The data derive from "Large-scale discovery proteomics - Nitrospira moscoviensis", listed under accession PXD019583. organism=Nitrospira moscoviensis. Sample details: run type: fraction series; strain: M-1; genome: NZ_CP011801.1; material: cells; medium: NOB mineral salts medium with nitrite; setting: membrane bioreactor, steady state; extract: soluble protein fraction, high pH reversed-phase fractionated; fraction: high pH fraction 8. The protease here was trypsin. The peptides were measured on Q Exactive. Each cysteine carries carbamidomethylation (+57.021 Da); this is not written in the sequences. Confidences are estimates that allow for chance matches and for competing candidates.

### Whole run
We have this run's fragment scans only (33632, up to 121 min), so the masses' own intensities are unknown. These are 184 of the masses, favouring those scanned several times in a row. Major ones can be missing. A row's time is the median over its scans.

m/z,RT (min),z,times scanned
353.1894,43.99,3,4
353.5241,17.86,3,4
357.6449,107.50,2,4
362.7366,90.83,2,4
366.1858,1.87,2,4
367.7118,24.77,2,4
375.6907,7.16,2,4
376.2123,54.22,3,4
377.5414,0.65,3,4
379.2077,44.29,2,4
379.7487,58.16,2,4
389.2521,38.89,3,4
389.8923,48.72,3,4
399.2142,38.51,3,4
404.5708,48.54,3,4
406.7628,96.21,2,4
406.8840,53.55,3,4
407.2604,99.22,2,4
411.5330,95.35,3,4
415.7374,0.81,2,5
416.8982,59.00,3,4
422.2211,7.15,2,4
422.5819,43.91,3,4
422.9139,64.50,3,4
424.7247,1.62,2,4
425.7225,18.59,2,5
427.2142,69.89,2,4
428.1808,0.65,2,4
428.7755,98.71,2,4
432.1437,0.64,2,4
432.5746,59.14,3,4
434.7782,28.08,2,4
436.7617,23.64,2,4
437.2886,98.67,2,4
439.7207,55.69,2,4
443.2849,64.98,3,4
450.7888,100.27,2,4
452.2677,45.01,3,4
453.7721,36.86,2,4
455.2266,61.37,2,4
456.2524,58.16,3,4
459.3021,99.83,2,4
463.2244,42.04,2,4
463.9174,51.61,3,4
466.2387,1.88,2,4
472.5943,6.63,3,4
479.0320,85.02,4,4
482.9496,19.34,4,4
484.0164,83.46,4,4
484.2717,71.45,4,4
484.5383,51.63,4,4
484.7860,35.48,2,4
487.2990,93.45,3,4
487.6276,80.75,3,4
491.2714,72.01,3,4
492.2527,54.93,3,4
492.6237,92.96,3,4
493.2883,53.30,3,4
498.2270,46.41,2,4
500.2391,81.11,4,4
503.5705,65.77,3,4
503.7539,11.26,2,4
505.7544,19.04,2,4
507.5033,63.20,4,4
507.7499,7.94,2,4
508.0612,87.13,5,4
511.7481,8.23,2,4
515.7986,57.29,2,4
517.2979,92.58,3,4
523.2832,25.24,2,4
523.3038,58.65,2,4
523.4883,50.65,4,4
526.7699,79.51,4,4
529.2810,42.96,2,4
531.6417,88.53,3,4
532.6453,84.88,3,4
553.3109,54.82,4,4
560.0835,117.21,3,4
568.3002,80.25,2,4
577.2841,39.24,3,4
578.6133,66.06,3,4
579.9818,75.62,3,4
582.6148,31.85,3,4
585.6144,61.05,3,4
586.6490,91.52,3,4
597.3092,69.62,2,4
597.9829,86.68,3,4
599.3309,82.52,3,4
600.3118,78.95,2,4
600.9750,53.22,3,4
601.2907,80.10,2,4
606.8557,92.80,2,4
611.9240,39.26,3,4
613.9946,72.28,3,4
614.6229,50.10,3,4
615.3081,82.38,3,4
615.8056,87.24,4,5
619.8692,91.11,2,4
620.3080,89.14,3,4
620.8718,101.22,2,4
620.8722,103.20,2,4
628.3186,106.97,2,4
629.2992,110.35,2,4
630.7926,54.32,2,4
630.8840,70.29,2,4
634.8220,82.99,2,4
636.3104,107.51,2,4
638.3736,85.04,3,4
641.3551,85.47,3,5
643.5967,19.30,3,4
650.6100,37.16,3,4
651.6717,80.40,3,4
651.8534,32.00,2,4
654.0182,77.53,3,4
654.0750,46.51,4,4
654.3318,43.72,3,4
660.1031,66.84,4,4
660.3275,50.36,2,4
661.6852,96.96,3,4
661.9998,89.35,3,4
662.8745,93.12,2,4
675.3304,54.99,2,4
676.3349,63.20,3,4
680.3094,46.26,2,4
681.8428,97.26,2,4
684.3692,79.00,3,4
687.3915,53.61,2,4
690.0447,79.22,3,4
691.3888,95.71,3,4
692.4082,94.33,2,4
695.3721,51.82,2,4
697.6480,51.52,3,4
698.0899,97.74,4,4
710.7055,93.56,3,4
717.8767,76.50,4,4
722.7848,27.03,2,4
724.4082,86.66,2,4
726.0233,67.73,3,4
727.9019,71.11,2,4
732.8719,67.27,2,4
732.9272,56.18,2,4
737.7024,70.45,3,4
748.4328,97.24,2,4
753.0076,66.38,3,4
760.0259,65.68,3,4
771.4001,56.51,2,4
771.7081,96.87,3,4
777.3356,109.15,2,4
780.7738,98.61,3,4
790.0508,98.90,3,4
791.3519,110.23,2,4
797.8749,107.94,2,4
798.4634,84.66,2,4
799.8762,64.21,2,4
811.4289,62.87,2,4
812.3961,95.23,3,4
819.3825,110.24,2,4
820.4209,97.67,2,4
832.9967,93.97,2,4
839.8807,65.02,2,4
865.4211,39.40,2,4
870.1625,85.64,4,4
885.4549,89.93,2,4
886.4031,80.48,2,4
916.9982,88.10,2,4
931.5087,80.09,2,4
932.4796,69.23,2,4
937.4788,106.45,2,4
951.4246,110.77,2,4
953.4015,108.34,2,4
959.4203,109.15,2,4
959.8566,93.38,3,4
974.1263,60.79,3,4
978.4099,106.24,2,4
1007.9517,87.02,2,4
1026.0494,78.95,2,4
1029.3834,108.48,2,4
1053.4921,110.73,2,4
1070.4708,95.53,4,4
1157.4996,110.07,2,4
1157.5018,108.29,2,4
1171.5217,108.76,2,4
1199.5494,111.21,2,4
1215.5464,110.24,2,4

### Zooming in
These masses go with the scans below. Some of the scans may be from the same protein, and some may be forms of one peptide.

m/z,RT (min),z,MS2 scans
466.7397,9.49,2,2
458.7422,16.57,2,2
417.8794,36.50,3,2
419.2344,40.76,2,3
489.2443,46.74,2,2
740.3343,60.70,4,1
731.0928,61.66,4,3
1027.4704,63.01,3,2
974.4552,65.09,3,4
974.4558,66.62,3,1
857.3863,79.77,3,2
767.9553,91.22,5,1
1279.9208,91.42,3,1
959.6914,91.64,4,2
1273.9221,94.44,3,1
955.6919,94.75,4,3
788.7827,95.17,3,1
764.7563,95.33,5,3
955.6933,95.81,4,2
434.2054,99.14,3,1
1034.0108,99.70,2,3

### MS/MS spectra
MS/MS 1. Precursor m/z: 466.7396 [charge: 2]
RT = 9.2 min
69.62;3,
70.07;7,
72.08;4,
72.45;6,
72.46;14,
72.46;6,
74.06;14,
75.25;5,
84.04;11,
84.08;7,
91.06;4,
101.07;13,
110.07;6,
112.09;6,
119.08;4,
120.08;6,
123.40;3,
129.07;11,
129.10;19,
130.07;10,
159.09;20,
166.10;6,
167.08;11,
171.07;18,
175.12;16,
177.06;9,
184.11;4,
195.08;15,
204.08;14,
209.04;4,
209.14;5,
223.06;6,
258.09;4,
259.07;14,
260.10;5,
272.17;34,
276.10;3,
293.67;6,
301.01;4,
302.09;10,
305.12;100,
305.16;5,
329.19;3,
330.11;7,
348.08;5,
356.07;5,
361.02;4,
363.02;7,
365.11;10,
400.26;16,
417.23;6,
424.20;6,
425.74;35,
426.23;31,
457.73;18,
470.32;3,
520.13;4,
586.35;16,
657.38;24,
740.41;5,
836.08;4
Fragment matches:
y1: 175.12
y2: 272.17
y3: 400.26
y4: 586.35
y4++: 293.67
y5: 657.38
y5++: 329.19
b2: 276.10
y6-CH4SO: 740.41
b2-NH3: 259.07
b3-NH3: 330.11
a1: 101.07
precursor-H2O++: 457.73
imm(P): 70.07
imm(Q-NH3): 84.04
imm(K-NH3): 84.08
imm(R-NH3): 112.09
imm(W): 159.09
Proposed peptides: {"QM(ox)AWKPR": 0.99}
Source protein: Alginate export domain-containing protein (NITMOv2_4425, A0A0K2GIM6)

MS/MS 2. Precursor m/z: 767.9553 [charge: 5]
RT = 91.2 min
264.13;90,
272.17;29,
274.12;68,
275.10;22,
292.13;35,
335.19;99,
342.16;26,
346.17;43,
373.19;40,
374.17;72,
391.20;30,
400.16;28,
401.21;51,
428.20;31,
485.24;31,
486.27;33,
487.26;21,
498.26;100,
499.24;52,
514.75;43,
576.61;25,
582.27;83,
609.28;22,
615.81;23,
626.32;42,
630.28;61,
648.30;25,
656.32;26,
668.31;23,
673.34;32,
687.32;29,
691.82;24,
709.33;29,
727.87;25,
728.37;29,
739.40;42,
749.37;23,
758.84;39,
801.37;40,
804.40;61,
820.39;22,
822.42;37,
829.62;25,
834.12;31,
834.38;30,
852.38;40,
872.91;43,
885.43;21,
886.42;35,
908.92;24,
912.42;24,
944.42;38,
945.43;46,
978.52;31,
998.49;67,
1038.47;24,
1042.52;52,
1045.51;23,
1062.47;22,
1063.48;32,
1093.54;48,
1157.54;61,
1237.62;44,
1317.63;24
Fragment matches:
y3: 335.19
y4: 498.26
y5: 626.32
y6: 739.40
y7: 886.42
y9: 1042.52
y10: 1157.54
y14++: 801.37
y16++: 908.92
y17++: 944.42
y28+++: 1062.47
b2: 292.13
b3: 391.20
b7: 822.42
y5-NH3: 609.28
y9-CH4SO: 978.52
y10-CH4SO: 1093.54
b2-H2O: 274.12
b2-NH3: 275.10
b3-H2O: 373.19
b3-NH3: 374.17
b4-H2O: 486.27
b4-NH3: 487.26
b7-H2O: 804.40
b9-H2O++: 514.75
b12-H2O++: 673.34
b15-H2O++: 872.91
a2: 264.13
internal FGH: 342.16
internal HFD: 400.16
Proposed peptides: {"QYVIFGNHSLFGHFDWANTGYSHDGVM(ox)LQYSTK": 0.90}
Source protein: Alginate export domain-containing protein (NITMOv2_4425, A0A0K2GIM6)

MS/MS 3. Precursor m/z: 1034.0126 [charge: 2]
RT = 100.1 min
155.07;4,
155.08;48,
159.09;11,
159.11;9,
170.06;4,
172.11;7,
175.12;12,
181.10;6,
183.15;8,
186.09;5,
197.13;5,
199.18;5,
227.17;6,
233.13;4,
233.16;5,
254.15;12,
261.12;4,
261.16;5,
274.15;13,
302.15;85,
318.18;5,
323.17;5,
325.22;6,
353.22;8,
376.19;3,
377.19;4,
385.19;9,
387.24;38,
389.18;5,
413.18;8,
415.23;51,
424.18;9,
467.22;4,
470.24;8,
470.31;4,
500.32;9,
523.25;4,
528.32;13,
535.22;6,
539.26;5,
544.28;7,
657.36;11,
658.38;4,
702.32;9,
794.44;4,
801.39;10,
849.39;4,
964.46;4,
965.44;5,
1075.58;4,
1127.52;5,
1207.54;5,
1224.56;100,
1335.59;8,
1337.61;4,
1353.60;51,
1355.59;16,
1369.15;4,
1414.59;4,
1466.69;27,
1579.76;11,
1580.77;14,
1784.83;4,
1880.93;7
Fragment matches:
y1: 175.12
y3: 376.19
y4: 539.26
y5: 702.32
y6: 801.39
y7: 964.46
y8: 1127.52
y9: 1224.56
y10: 1353.60
y11: 1466.69
y12: 1579.76
y15: 1880.93
y9-NH3: 1207.54
y10-H2O: 1335.59
b4-H2O: 323.17
b5-H2O: 470.24
a2: 159.11
internal VPG: 254.15
internal PGF: 302.15
internal GFL: 318.18
internal PGFL: 415.23
internal PYY: 424.18
internal PGFLI: 528.32
internal PGFLIE: 657.36
y12 isotope: 1580.77
Proposed peptides: {"SVPGFLIEPYYVYYSNR": 0.99}
Source protein: Alginate export domain-containing protein (NITMOv2_4425, A0A0K2GIM6)

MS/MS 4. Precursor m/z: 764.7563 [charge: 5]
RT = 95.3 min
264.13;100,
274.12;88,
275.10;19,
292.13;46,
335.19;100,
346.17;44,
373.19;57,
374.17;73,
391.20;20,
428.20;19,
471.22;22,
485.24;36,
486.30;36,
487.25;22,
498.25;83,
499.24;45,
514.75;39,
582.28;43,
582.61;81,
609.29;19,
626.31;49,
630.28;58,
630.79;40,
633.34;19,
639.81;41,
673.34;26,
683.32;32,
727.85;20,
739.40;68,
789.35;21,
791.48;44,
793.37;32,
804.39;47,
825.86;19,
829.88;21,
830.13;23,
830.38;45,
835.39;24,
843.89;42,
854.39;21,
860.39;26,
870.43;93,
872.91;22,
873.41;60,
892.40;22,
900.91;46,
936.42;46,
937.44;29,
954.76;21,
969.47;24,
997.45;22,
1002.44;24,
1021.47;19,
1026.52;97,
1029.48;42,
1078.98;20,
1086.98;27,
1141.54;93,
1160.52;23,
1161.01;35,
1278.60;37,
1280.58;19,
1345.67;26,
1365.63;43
Compared with scan 2, this peptide measures about 15.99 Da lighter. Recurring here: scan 2's b2, b3, y3, y4, y5 and y6. Shifted by that mass, divided by the ion's charge: that scan's y7 to 870.43, y9 to 1026.52, y10 to 1141.54, y14++ to 793.37, y16++ to 900.91.
Fragment matches:
y3: 335.19
y4: 498.25
y5: 626.31
y6: 739.40
y7: 870.43
y9: 1026.52
y10: 1141.54
y11: 1278.60
y11++: 639.81
y12: 1365.63
y12++: 683.32
y14++: 793.37
y15++: 843.89
y16++: 900.91
y17++: 936.42
y18++: 1029.48
y19++: 1086.98
y20++: 1160.52
b2: 292.13
b3: 391.20
y5-NH3: 609.29
y15-NH3++: 835.39
y16-NH3++: 892.40
b2-H2O: 274.12
b2-NH3: 275.10
b3-H2O: 373.19
b3-NH3: 374.17
b4-NH3: 487.25
b5-H2O: 633.34
b7-H2O: 804.39
b9-H2O++: 514.75
b12-H2O: 1345.67
b12-H2O++: 673.34
b15-H2O++: 872.91
b15-NH3++: 873.41
a2: 264.13
Proposed peptides: {"QYVIFGNHSLFGHFDWANTGYSHDGVMLQYSTK": 0.99}
Source protein: Alginate export domain-containing protein (NITMOv2_4425, A0A0K2GIM6)

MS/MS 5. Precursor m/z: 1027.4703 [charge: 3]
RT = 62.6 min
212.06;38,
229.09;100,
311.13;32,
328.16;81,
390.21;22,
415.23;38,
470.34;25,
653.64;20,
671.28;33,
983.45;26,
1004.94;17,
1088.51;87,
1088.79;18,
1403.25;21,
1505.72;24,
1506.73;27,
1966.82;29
Fragment matches:
y4: 415.23
y15: 1506.73
y20++: 983.45
y22++: 1088.51
b2: 229.09
b3: 328.16
b2-NH3: 212.06
b3-NH3: 311.13
Proposed peptides: {"NNVCFGGGVPIGGACNSFAAGTATNRN(deam)PGNK": 0.30, "NNVCFGGGVPIGGACNSFAAGTATN(deam)RNPGNK": 0.05}
These differ only in where the modification sits.
Source protein: Alginate export domain-containing protein (NITMOv2_4425, A0A0K2GIM6), if the peptide is right

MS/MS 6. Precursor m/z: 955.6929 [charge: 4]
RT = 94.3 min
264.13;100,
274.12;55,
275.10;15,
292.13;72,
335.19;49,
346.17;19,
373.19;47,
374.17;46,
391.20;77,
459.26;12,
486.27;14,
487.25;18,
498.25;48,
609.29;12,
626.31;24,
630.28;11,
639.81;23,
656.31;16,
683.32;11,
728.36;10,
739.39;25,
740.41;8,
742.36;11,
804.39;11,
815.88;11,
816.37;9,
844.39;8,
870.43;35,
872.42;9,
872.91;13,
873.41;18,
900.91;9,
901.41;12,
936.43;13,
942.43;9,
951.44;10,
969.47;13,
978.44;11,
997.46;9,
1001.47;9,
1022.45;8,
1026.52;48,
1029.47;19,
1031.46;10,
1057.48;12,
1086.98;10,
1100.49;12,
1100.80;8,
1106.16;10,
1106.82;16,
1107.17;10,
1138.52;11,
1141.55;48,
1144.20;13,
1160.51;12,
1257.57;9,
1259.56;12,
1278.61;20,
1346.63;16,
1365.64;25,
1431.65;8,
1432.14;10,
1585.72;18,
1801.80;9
The same neutral mass as scan 4, in a different charge state. Shared peaks include that scan's y11++, y12, y12++, y16++, y17++, y18++, y19++ and y20++.
Fragment matches:
y3: 335.19
y4: 498.25
y5: 626.31
y6: 739.39
y7: 870.43
y9: 1026.52
y10: 1141.55
y11: 1278.61
y11++: 639.81
y12: 1365.64
y12++: 683.32
y14: 1585.72
y16++: 900.91
y17++: 936.43
y18++: 1029.47
y19++: 1086.98
y20++: 1160.51
y29+++: 1106.16
b2: 292.13
b3: 391.20
y5-NH3: 609.29
b2-H2O: 274.12
b2-NH3: 275.10
b3-H2O: 373.19
b3-NH3: 374.17
b4-H2O: 486.27
b4-NH3: 487.25
b13-NH3++: 742.36
b14-NH3++: 815.88
b15-H2O++: 872.91
b15-NH3++: 873.41
b17-H2O++: 1001.47
a2: 264.13
precursor-NH3++++: 951.44
y16++ isotope: 901.41
Proposed peptides: {"QYVIFGNHSLFGHFDWANTGYSHDGVMLQYSTK": 0.99}
Source protein: Alginate export domain-containing protein (NITMOv2_4425, A0A0K2GIM6)

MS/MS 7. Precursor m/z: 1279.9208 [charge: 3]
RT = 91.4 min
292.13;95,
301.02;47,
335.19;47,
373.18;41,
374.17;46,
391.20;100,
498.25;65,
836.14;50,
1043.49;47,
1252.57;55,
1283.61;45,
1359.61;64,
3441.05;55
Fragment matches:
y3: 335.19
y4: 498.25
b2: 292.13
b3: 391.20
b3-H2O: 373.18
b3-NH3: 374.17
Proposed peptides: {"QYVIFGNHSLFGHFDWANTGYSHDGVM(ox)LQYSTK at M+2": 0.50}
Source protein: Alginate export domain-containing protein (NITMOv2_4425, A0A0K2GIM6), if the peptide is right

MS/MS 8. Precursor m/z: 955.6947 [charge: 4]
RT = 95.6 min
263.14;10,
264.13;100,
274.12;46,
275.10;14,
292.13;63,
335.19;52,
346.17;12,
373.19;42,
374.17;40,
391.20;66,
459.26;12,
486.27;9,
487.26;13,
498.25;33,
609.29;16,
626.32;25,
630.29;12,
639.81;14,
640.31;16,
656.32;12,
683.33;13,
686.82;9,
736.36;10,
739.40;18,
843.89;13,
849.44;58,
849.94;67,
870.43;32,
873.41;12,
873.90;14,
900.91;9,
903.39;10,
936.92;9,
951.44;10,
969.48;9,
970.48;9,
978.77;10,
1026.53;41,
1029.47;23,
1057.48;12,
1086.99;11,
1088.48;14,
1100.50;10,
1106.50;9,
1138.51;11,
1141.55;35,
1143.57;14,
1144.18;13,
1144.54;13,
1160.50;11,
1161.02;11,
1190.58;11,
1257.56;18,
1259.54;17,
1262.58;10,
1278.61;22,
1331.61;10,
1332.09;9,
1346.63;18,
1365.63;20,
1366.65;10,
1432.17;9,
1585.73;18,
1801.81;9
The same neutral mass as scan 4, at another charge and at about the same time. Shared peaks include scan 4's y11, y11++, y12, y12++, y15++, y16++, y18++ and y19++.
Fragment matches:
y3: 335.19
y4: 498.25
y5: 626.32
y6: 739.40
y7: 870.43
y9: 1026.53
y10: 1141.55
y11: 1278.61
y11++: 639.81
y12: 1365.63
y12++: 683.33
y14: 1585.73
y15++: 843.89
y16++: 900.91
y18++: 1029.47
y19++: 1086.99
y22++: 1257.56
b2: 292.13
b3: 391.20
y5-NH3: 609.29
b2-H2O: 274.12
b2-NH3: 275.10
b3-H2O: 373.19
b3-NH3: 374.17
b4-H2O: 486.27
b15-NH3++: 873.41
b22-H2O++: 1262.58
a2: 264.13
precursor-NH3++++: 951.44
internal YV: 263.14
y11++ isotope: 640.31
Proposed peptides: {"QYVIFGNHSLFGHFDWANTGYSHDGVMLQYSTK": 0.99}
Source protein: Alginate export domain-containing protein (NITMOv2_4425, A0A0K2GIM6)

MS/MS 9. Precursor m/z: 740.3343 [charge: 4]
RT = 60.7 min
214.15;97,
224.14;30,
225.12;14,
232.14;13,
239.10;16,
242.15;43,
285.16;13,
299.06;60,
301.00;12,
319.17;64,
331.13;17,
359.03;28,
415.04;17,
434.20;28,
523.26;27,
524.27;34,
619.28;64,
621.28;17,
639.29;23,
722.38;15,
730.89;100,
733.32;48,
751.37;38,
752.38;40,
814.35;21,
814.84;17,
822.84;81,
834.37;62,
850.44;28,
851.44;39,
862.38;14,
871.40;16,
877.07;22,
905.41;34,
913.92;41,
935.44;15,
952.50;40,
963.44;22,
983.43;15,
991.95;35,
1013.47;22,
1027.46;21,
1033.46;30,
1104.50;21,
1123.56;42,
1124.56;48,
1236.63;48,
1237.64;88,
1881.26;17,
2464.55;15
Fragment matches:
y3: 319.17
y4: 434.20
y6: 619.28
y7: 733.32
y8: 834.37
y9: 905.41
y11: 1033.46
y12: 1104.50
b3: 331.13
b17++: 822.84
b20++: 963.44
b21++: 991.95
b22++: 1027.46
b17-NH3++: 814.35
b18-H2O++: 862.38
b21-NH3++: 983.43
internal IAG: 242.15
Proposed peptides: {"NSEGDLAQHSPVGSLGGPIAGAATNGQDGSR with a calcium ion in place of two protons (+37.947 Da); the site is not settled": 0.40}
Source protein: Alginate export domain-containing protein (NITMOv2_4425, A0A0K2GIM6), if the peptide is right

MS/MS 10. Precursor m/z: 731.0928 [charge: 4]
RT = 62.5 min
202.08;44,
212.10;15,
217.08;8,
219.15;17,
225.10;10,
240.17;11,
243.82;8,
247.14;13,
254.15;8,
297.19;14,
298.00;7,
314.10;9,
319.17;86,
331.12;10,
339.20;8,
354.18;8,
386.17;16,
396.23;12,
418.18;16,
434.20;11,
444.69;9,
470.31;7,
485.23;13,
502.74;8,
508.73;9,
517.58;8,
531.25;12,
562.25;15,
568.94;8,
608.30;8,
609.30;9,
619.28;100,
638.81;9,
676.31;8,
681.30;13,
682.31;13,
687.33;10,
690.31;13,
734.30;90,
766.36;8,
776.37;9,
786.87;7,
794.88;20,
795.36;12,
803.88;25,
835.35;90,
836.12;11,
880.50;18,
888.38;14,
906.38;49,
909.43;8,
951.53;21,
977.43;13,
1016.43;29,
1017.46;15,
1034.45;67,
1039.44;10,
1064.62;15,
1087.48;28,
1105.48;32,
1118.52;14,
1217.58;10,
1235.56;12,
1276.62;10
Fragment matches:
y3: 319.17
y4: 434.20
y5: 562.25
y6: 619.28
y7: 734.30
y8: 835.35
y8++: 418.18
y9: 906.38
y10: 977.43
y11: 1034.45
y12: 1105.48
b2: 202.08
b3: 331.12
b10: 1039.44
b12: 1235.56
b14++: 690.31
b17++: 803.88
y9-H2O: 888.38
y9-H2O++: 444.69
y11-H2O: 1016.43
y11-H2O++: 508.73
y12-H2O: 1087.48
b3-NH3: 314.10
b14-H2O++: 681.30
b16-H2O++: 766.36
b17-H2O++: 794.88
b17-NH3++: 795.36
internal GGP: 212.10
internal SE: 217.08
internal HS: 225.10
internal PVG: 254.15
internal GPIA: 339.20
Proposed peptides: {"NSEGDLAQHSPVGSLGGPIAGAATN(deam)GQDGSR": 0.99}
Source protein: Alginate export domain-containing protein (NITMOv2_4425, A0A0K2GIM6)

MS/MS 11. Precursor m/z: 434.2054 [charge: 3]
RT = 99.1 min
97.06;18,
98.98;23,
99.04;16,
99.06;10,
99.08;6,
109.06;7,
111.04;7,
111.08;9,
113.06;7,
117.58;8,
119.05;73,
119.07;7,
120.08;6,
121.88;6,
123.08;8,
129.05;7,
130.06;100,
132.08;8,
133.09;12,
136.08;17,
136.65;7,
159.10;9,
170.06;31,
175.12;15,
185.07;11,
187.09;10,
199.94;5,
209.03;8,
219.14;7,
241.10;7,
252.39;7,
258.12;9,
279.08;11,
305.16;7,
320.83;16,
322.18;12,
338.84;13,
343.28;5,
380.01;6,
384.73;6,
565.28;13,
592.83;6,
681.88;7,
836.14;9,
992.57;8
Fragment matches:
y1: 175.12
y2: 322.18
y4: 565.28
b2: 258.12
y2-NH3: 305.16
imm(F): 120.08
imm(Y): 136.08
Proposed peptides: {"AWDSYLGWFR": 0.90}
Source protein: Alginate export domain-containing protein (NITMOv2_4425, A0A0K2GIM6)

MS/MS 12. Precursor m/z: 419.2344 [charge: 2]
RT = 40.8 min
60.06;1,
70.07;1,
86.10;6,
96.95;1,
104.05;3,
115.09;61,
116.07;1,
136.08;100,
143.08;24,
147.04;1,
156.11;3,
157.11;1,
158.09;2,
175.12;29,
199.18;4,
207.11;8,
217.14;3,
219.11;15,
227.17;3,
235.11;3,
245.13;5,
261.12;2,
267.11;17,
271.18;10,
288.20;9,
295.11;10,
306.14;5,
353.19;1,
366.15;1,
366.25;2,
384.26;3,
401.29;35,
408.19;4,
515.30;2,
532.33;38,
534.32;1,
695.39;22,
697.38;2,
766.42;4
Fragment matches:
y1: 175.12
y2: 288.20
y3: 401.29
y4: 532.33
y5: 695.39
y6: 766.42
b2: 143.08
b3: 306.14
y1-H2O: 157.11
y1-NH3: 158.09
y2-NH3: 271.18
y3-NH3: 384.26
y4-NH3: 515.30
a2: 115.09
internal LI-CO: 199.18
internal AY-CO: 207.11
internal ML-CO: 217.14
internal LI: 227.17
internal AY: 235.11
internal ML: 245.13
internal YM-CO: 267.11
internal YM: 295.11
internal AYM: 366.15
internal YML: 408.19
imm(L/I): 86.10
imm(M): 104.05
imm(Y): 136.08
Proposed peptides: {"AAYMLIR": 0.99}
Source protein: Alginate export domain-containing protein (NITMOv2_4425, A0A0K2GIM6)

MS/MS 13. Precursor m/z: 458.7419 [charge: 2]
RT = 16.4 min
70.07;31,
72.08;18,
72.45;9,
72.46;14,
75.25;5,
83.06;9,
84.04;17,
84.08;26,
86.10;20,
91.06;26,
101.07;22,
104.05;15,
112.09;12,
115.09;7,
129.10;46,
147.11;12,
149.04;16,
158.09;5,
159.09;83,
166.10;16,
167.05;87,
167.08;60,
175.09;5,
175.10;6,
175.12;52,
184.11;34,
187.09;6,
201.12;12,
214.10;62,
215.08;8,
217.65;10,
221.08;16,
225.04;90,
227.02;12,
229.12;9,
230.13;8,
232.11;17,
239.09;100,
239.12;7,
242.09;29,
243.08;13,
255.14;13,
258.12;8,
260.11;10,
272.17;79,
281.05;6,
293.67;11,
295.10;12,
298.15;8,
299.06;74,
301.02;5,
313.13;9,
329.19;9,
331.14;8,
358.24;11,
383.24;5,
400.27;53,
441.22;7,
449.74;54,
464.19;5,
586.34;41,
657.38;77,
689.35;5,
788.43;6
Against scan 1, the neutral mass is about 16.00 Da lighter. Recurring here: scan 1's y1, y2, y3, y4, y4++, y5 and y5++. Moved by the same mass: scan 1's b2 to 260.11.
Fragment matches:
y1: 175.12
y2: 272.17
y3: 400.27
y4: 586.34
y4++: 293.67
y5: 657.38
y5++: 329.19
y6: 788.43
b2: 260.11
b3: 331.14
y1-NH3: 158.09
y2-NH3: 255.14
y3-NH3: 383.24
b2-H2O: 242.09
b2-NH3: 243.08
b3-H2O: 313.13
a1: 101.07
a2: 232.11
precursor-H2O++: 449.74
internal AW-CO: 230.13
internal AW: 258.12
imm(P): 70.07
imm(Q-NH3): 84.04
imm(K-NH3): 84.08
imm(M): 104.05
imm(R-NH3): 112.09
imm(W): 159.09
Proposed peptides: {"QMAWKPR": 0.99}
Source protein: Alginate export domain-containing protein (NITMOv2_4425, A0A0K2GIM6)

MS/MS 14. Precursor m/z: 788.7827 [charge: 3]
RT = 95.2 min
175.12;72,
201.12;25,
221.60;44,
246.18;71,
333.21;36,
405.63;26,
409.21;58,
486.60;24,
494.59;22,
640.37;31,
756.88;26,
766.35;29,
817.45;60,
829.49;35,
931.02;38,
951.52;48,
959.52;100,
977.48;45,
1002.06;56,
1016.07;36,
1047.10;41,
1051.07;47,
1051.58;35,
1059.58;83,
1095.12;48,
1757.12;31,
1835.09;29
Fragment matches:
y2: 246.18
y3: 333.21
b15++: 817.45
b17++: 931.02
b18++: 959.52
b19++: 1016.07
b20++: 1059.58
b20-NH3++: 1051.07
Proposed peptides: {"LGVRAAYMLIRNFAGVQGLSVK at M+1": 0.60}
Source protein: Alginate export domain-containing protein (NITMOv2_4425, A0A0K2GIM6), if the peptide is right

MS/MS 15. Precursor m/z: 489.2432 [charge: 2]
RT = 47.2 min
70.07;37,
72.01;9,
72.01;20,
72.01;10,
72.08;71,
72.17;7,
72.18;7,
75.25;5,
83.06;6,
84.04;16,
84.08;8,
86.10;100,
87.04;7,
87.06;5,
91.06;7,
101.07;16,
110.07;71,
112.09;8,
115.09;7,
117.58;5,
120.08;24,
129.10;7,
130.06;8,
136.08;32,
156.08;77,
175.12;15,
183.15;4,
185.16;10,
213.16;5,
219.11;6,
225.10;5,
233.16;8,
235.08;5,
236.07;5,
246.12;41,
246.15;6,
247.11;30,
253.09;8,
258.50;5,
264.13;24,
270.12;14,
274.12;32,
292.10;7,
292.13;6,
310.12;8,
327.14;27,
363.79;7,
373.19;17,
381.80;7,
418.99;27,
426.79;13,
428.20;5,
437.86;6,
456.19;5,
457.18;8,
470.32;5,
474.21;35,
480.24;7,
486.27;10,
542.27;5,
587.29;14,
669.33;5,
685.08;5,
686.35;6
Fragment matches:
y1: 156.08
y2: 270.12
y3: 327.14
y4: 474.21
y5: 587.29
y6: 686.35
b2: 292.13
y2-NH3: 253.09
y3-NH3: 310.12
y4-H2O: 456.19
y4-NH3: 457.18
y6-NH3: 669.33
b2-H2O: 274.12
b3-H2O: 373.19
b4-H2O: 486.27
a1: 101.07
a2: 264.13
precursor-H2O++: 480.24
internal VI-CO: 185.16
internal VI: 213.16
imm(V): 72.08
imm(Q-NH3): 84.04
imm(L/I): 86.10
imm(N): 87.06
imm(H): 110.07
imm(F): 120.08
imm(Y): 136.08
Proposed peptides: {"QYVIFGNH": 0.99}
Source protein: Alginate export domain-containing protein (NITMOv2_4425, A0A0K2GIM6)

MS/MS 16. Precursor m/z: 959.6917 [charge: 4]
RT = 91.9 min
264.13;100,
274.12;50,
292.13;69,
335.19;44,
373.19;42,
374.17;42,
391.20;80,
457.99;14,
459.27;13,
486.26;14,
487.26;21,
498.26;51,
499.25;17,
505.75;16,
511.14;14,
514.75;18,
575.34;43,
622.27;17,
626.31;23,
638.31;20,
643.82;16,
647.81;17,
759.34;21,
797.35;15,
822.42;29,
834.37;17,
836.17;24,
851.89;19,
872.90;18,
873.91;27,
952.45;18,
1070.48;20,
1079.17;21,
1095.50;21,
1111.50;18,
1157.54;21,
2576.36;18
The same neutral mass as scan 2, at another charge. The peaks in common include that scan's b2, b3, b7, y3, y4, y5 and y10.
Fragment matches:
y3: 335.19
y4: 498.26
y5: 626.31
y10: 1157.54
y11++: 647.81
y15++: 851.89
y29+++: 1111.50
b2: 292.13
b3: 391.20
b7: 822.42
b2-H2O: 274.12
b3-H2O: 373.19
b3-NH3: 374.17
b4-H2O: 486.26
b4-NH3: 487.26
b9-H2O++: 514.75
a2: 264.13
Proposed peptides: {"QYVIFGNHSLFGHFDWANTGYSHDGVM(ox)LQYSTK": 0.90}
Source protein: Alginate export domain-containing protein (NITMOv2_4425, A0A0K2GIM6)

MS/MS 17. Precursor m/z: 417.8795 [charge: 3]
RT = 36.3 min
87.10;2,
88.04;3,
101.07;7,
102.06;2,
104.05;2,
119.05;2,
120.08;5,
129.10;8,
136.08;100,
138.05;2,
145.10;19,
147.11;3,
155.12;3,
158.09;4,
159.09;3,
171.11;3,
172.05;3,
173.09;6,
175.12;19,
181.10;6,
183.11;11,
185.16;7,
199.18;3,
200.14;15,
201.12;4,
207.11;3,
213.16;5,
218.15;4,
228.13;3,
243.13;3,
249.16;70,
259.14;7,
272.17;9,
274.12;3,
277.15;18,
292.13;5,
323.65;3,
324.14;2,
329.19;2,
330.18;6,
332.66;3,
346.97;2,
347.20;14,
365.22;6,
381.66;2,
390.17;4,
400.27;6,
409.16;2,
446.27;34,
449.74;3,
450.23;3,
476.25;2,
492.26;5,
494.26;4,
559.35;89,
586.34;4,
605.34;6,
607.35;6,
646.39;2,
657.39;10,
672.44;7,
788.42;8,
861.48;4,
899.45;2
Relative to scan 13, this peptide measures about 335.15 Da heavier. Recurring here: that scan's y1, y2, y3, y4, y5++ and y6.
Fragment matches:
y1: 175.12
y2: 272.17
y3: 400.27
y4: 586.34
y5++: 329.19
y6: 788.42
b2: 173.09
y1-NH3: 158.09
y7-NH3: 899.45
y7-NH3++: 450.23
a2: 145.10
imm(Q): 101.07
imm(M): 104.05
imm(Y): 136.08
imm(W): 159.09
Proposed peptides: {"TAYQMAWKPR": 0.95}
Source protein: Alginate export domain-containing protein (NITMOv2_4425, A0A0K2GIM6)

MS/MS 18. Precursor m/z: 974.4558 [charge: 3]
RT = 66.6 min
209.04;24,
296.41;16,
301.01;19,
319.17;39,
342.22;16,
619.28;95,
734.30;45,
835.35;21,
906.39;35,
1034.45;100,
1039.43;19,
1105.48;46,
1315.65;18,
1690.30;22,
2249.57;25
Same neutral mass as scan 10, in a different charge state, but 4 min later. The peaks in common include that scan's b10, y3, y6, y7, y8, y9, y11 and y12.
Fragment matches:
y3: 319.17
y6: 619.28
y7: 734.30
y8: 835.35
y9: 906.39
y11: 1034.45
y12: 1105.48
b10: 1039.43
Proposed peptides: {"NSEGDLAQHSPVGSLGGPIAGAATN(deam)GQDGSR": 0.90}
Source protein: Alginate export domain-containing protein (NITMOv2_4425, A0A0K2GIM6)

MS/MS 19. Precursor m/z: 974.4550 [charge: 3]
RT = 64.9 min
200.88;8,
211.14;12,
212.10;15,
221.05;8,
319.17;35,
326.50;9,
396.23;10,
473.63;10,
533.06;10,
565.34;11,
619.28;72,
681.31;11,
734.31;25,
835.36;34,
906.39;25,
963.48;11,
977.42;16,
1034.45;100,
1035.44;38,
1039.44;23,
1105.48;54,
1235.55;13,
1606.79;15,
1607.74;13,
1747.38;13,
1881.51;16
Same neutral mass as scan 10, at another charge, but 2 min later. The peaks in common include scan 10's y3, y6, y7, y8, y9, y10, y11 and y12.
Fragment matches:
y3: 319.17
y6: 619.28
y7: 734.31
y8: 835.36
y9: 906.39
y10: 977.42
y11: 1034.45
y12: 1105.48
b10: 1039.44
b12: 1235.55
b14-H2O++: 681.31
internal PI: 211.14
internal GGP: 212.10
Proposed peptides: {"NSEGDLAQHSPVGSLGGPIAGAATN(deam)GQDGSR": 0.90}
Source protein: Alginate export domain-containing protein (NITMOv2_4425, A0A0K2GIM6)

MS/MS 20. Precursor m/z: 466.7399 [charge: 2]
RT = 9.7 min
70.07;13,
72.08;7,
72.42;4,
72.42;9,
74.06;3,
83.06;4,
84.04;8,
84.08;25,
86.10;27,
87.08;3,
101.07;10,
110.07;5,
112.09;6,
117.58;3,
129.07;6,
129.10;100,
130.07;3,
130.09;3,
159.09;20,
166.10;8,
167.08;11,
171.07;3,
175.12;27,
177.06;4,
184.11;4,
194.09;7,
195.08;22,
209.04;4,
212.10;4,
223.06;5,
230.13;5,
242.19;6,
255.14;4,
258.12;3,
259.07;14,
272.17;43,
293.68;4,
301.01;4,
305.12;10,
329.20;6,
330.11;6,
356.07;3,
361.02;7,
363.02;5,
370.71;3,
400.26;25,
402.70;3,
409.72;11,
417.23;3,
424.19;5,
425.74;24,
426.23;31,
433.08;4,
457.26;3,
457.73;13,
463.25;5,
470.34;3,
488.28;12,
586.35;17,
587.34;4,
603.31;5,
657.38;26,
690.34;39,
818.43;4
The same precursor as scan 1 and at about the same time. Recurring here: scan 1's y1, y2, y3, y4, y4++, y5 and y5++.
Fragment matches:
y1: 175.12
y2: 272.17
y3: 400.26
y4: 586.35
y4++: 293.68
y5: 657.38
y5++: 329.20
y2-NH3: 255.14
b2-CH4SO: 212.10
b2-NH3: 259.07
b3-NH3: 330.11
a1: 101.07
precursor-H2O++: 457.73
imm(P): 70.07
imm(Q-NH3): 84.04
imm(K-NH3): 84.08
imm(R-NH3): 112.09
imm(W): 159.09
Proposed peptides: {"QM(ox)AWKPR": 0.99}
Source protein: Alginate export domain-containing protein (NITMOv2_4425, A0A0K2GIM6)

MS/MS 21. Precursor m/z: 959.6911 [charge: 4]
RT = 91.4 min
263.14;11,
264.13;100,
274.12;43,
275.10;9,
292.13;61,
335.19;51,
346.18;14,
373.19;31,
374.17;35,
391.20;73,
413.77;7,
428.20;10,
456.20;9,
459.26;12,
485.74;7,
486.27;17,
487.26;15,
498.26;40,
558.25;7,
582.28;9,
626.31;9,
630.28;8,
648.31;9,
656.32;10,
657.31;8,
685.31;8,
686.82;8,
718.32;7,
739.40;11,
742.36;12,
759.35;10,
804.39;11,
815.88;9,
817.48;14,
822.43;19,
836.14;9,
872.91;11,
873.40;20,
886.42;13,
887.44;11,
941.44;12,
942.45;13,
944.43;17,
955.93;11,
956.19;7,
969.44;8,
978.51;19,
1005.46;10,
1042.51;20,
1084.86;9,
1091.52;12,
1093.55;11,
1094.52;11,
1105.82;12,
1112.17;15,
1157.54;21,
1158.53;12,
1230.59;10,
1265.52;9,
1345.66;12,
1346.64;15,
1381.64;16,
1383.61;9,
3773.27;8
Same precursor as scan 16 and at about the same time. The peaks in common include that scan's b2, b3, y3, y4, y5 and y10.
Fragment matches:
y3: 335.19
y4: 498.26
y5: 626.31
y6: 739.40
y7: 886.42
y9: 1042.51
y10: 1157.54
y12: 1381.64
y17++: 944.43
y26+++: 1005.46
b2: 292.13
b3: 391.20
y7-CH4SO: 822.43
y10-CH4SO: 1093.55
b2-H2O: 274.12
b2-NH3: 275.10
b3-H2O: 373.19
b3-NH3: 374.17
b4-H2O: 486.27
b4-NH3: 487.26
b7-H2O: 804.39
b8-NH3: 942.45
b12-H2O: 1345.66
b12-NH3: 1346.64
b13-NH3++: 742.36
b14-NH3++: 815.88
b15-H2O++: 872.91
b15-NH3++: 873.40
a2: 264.13
internal YV: 263.14
internal FGNH: 456.20
Proposed peptides: {"QYVIFGNHSLFGHFDWANTGYSHDGVM(ox)LQYSTK": 0.90}
Source protein: Alginate export domain-containing protein (NITMOv2_4425, A0A0K2GIM6)

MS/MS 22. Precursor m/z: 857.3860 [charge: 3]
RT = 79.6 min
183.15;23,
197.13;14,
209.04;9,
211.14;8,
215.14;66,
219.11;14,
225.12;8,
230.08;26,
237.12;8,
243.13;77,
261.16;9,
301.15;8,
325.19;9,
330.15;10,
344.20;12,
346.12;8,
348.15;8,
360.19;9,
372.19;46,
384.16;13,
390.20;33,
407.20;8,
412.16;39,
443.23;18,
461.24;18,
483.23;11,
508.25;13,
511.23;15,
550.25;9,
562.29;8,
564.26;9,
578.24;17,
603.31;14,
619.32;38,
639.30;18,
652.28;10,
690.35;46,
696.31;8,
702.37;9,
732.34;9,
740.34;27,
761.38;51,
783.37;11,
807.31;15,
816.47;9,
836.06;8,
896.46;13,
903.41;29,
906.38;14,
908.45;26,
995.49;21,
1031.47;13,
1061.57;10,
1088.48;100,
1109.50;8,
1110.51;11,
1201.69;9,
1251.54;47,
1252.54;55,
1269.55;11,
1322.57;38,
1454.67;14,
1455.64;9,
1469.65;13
Fragment matches:
y3: 390.20
y4: 461.24
y5: 562.29
y6: 619.32
y7: 690.35
y8: 761.38
y9: 908.45
y10: 995.49
y12: 1269.55
y15: 1454.67
b2: 230.08
b8: 807.31
b9: 906.38
y8-H2O++: 372.19
y12-H2O: 1251.54
y12-NH3: 1252.54
y13-H2O: 1322.57
a3: 301.15
internal PIGG: 325.19
Proposed peptides: {"N(deam)NVCFGGGVPIGGACNSFAAGTATNR": 0.60, "NN(deam)VCFGGGVPIGGACNSFAAGTATNR": 0.40}
These differ only in where the modification sits.
Source protein: Alginate export domain-containing protein (NITMOv2_4425, A0A0K2GIM6)

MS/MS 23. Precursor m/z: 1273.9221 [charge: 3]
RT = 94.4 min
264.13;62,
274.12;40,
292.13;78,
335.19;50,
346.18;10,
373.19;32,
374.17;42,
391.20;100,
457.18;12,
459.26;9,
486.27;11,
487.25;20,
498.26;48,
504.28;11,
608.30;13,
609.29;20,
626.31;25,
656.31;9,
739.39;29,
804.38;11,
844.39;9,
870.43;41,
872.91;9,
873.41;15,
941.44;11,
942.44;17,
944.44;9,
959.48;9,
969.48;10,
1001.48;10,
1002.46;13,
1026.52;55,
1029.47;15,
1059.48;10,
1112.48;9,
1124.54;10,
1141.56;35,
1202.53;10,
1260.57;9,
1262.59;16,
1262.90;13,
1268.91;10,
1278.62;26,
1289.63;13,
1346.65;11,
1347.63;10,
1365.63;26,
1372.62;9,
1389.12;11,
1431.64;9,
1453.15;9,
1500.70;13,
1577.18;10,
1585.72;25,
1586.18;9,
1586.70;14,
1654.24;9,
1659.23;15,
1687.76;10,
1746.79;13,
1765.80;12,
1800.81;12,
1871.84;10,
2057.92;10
Same neutral mass as scan 4, in a different charge state. Recurring here: scan 4's y5, y6, y7, y9, y10, y11, y12 and y18++.
Fragment matches:
y3: 335.19
y4: 498.26
y5: 626.31
y6: 739.39
y7: 870.43
y9: 1026.52
y10: 1141.56
y11: 1278.62
y12: 1365.63
y14: 1585.72
y16: 1800.81
y17: 1871.84
y18: 2057.92
y18++: 1029.47
b2: 292.13
b3: 391.20
b4: 504.28
b8: 959.48
y5-H2O: 608.30
y5-NH3: 609.29
y10-NH3: 1124.54
y12-H2O: 1347.63
b2-H2O: 274.12
b3-H2O: 373.19
b3-NH3: 374.17
b4-H2O: 486.27
b4-NH3: 487.25
b8-NH3: 942.44
b11-NH3: 1289.63
b12-NH3: 1346.65
b15-H2O++: 872.91
b15-NH3++: 873.41
b17-H2O++: 1001.48
b22-H2O++: 1262.59
b24-NH3++: 1389.12
a2: 264.13
internal GHFD: 457.18
Proposed peptides: {"QYVIFGNHSLFGHFDWANTGYSHDGVMLQYSTK": 0.99}
Source protein: Alginate export domain-containing protein (NITMOv2_4425, A0A0K2GIM6)

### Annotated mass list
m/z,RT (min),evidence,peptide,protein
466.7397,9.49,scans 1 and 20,QM(ox)AWKPR,Alginate export domain-containing protein (A0A0K2GIM6)
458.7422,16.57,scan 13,QMAWKPR,Alginate export domain-containing protein (A0A0K2GIM6)
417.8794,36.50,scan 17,TAYQMAWKPR,Alginate export domain-containing protein (A0A0K2GIM6)
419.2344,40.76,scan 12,AAYMLIR,Alginate export domain-containing protein (A0A0K2GIM6)
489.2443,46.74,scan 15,QYVIFGNH,Alginate export domain-containing protein (A0A0K2GIM6)
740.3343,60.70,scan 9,"NSEGDLAQHSPVGSLGGPIAGAATNGQDGSR and a calcium ion in place of two protons (+37.947 Da), position not fixed by the fragments (only a guess)","Alginate export domain-containing protein (A0A0K2GIM6), if the peptide is right"
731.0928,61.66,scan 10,NSEGDLAQHSPVGSLGGPIAGAATN(deam)GQDGSR,Alginate export domain-containing protein (A0A0K2GIM6)
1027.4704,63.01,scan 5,NNVCFGGGVPIGGACNSFAAGTATNRN(deam)PGNK (only a guess),"Alginate export domain-containing protein (A0A0K2GIM6), if the peptide is right"
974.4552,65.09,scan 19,NSEGDLAQHSPVGSLGGPIAGAATN(deam)GQDGSR,Alginate export domain-containing protein (A0A0K2GIM6)
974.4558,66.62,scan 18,NSEGDLAQHSPVGSLGGPIAGAATN(deam)GQDGSR,Alginate export domain-containing protein (A0A0K2GIM6)
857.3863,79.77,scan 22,N(deam)NVCFGGGVPIGGACNSFAAGTATNR (site uncertain),Alginate export domain-containing protein (A0A0K2GIM6)
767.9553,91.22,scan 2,QYVIFGNHSLFGHFDWANTGYSHDGVM(ox)LQYSTK,Alginate export domain-containing protein (A0A0K2GIM6)
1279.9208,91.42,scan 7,QYVIFGNHSLFGHFDWANTGYSHDGVM(ox)LQYSTK at M+2 (only a guess),"Alginate export domain-containing protein (A0A0K2GIM6), if the peptide is right"
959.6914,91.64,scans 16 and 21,QYVIFGNHSLFGHFDWANTGYSHDGVM(ox)LQYSTK,Alginate export domain-containing protein (A0A0K2GIM6)
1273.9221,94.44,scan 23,QYVIFGNHSLFGHFDWANTGYSHDGVMLQYSTK,Alginate export domain-containing protein (A0A0K2GIM6)
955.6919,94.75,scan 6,QYVIFGNHSLFGHFDWANTGYSHDGVMLQYSTK,Alginate export domain-containing protein (A0A0K2GIM6)
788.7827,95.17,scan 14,LGVRAAYMLIRNFAGVQGLSVK at M+1 (uncertain),"Alginate export domain-containing protein (A0A0K2GIM6), if the peptide is right"
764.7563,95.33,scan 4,QYVIFGNHSLFGHFDWANTGYSHDGVMLQYSTK,Alginate export domain-containing protein (A0A0K2GIM6)
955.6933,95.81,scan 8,QYVIFGNHSLFGHFDWANTGYSHDGVMLQYSTK,Alginate export domain-containing protein (A0A0K2GIM6)
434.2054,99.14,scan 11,AWDSYLGWFR,Alginate export domain-containing protein (A0A0K2GIM6)
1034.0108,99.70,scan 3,SVPGFLIEPYYVYYSNR,Alginate export domain-containing protein (A0A0K2GIM6)

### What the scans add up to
- Scans 1, 2, 3, 4, 6, 8, 10, 11, 12, 13, 15, 16, 17, 18, 19, 20, 21, 22 and 23: 9 peptides of Alginate export domain-containing protein (NITMOv2_4425, A0A0K2GIM6). These scans cover residues 91-116, 199-205, 220-293, 306-322 and 400-409 of its 568 residues. Scans 5, 7, 9 and 14 may belong here too.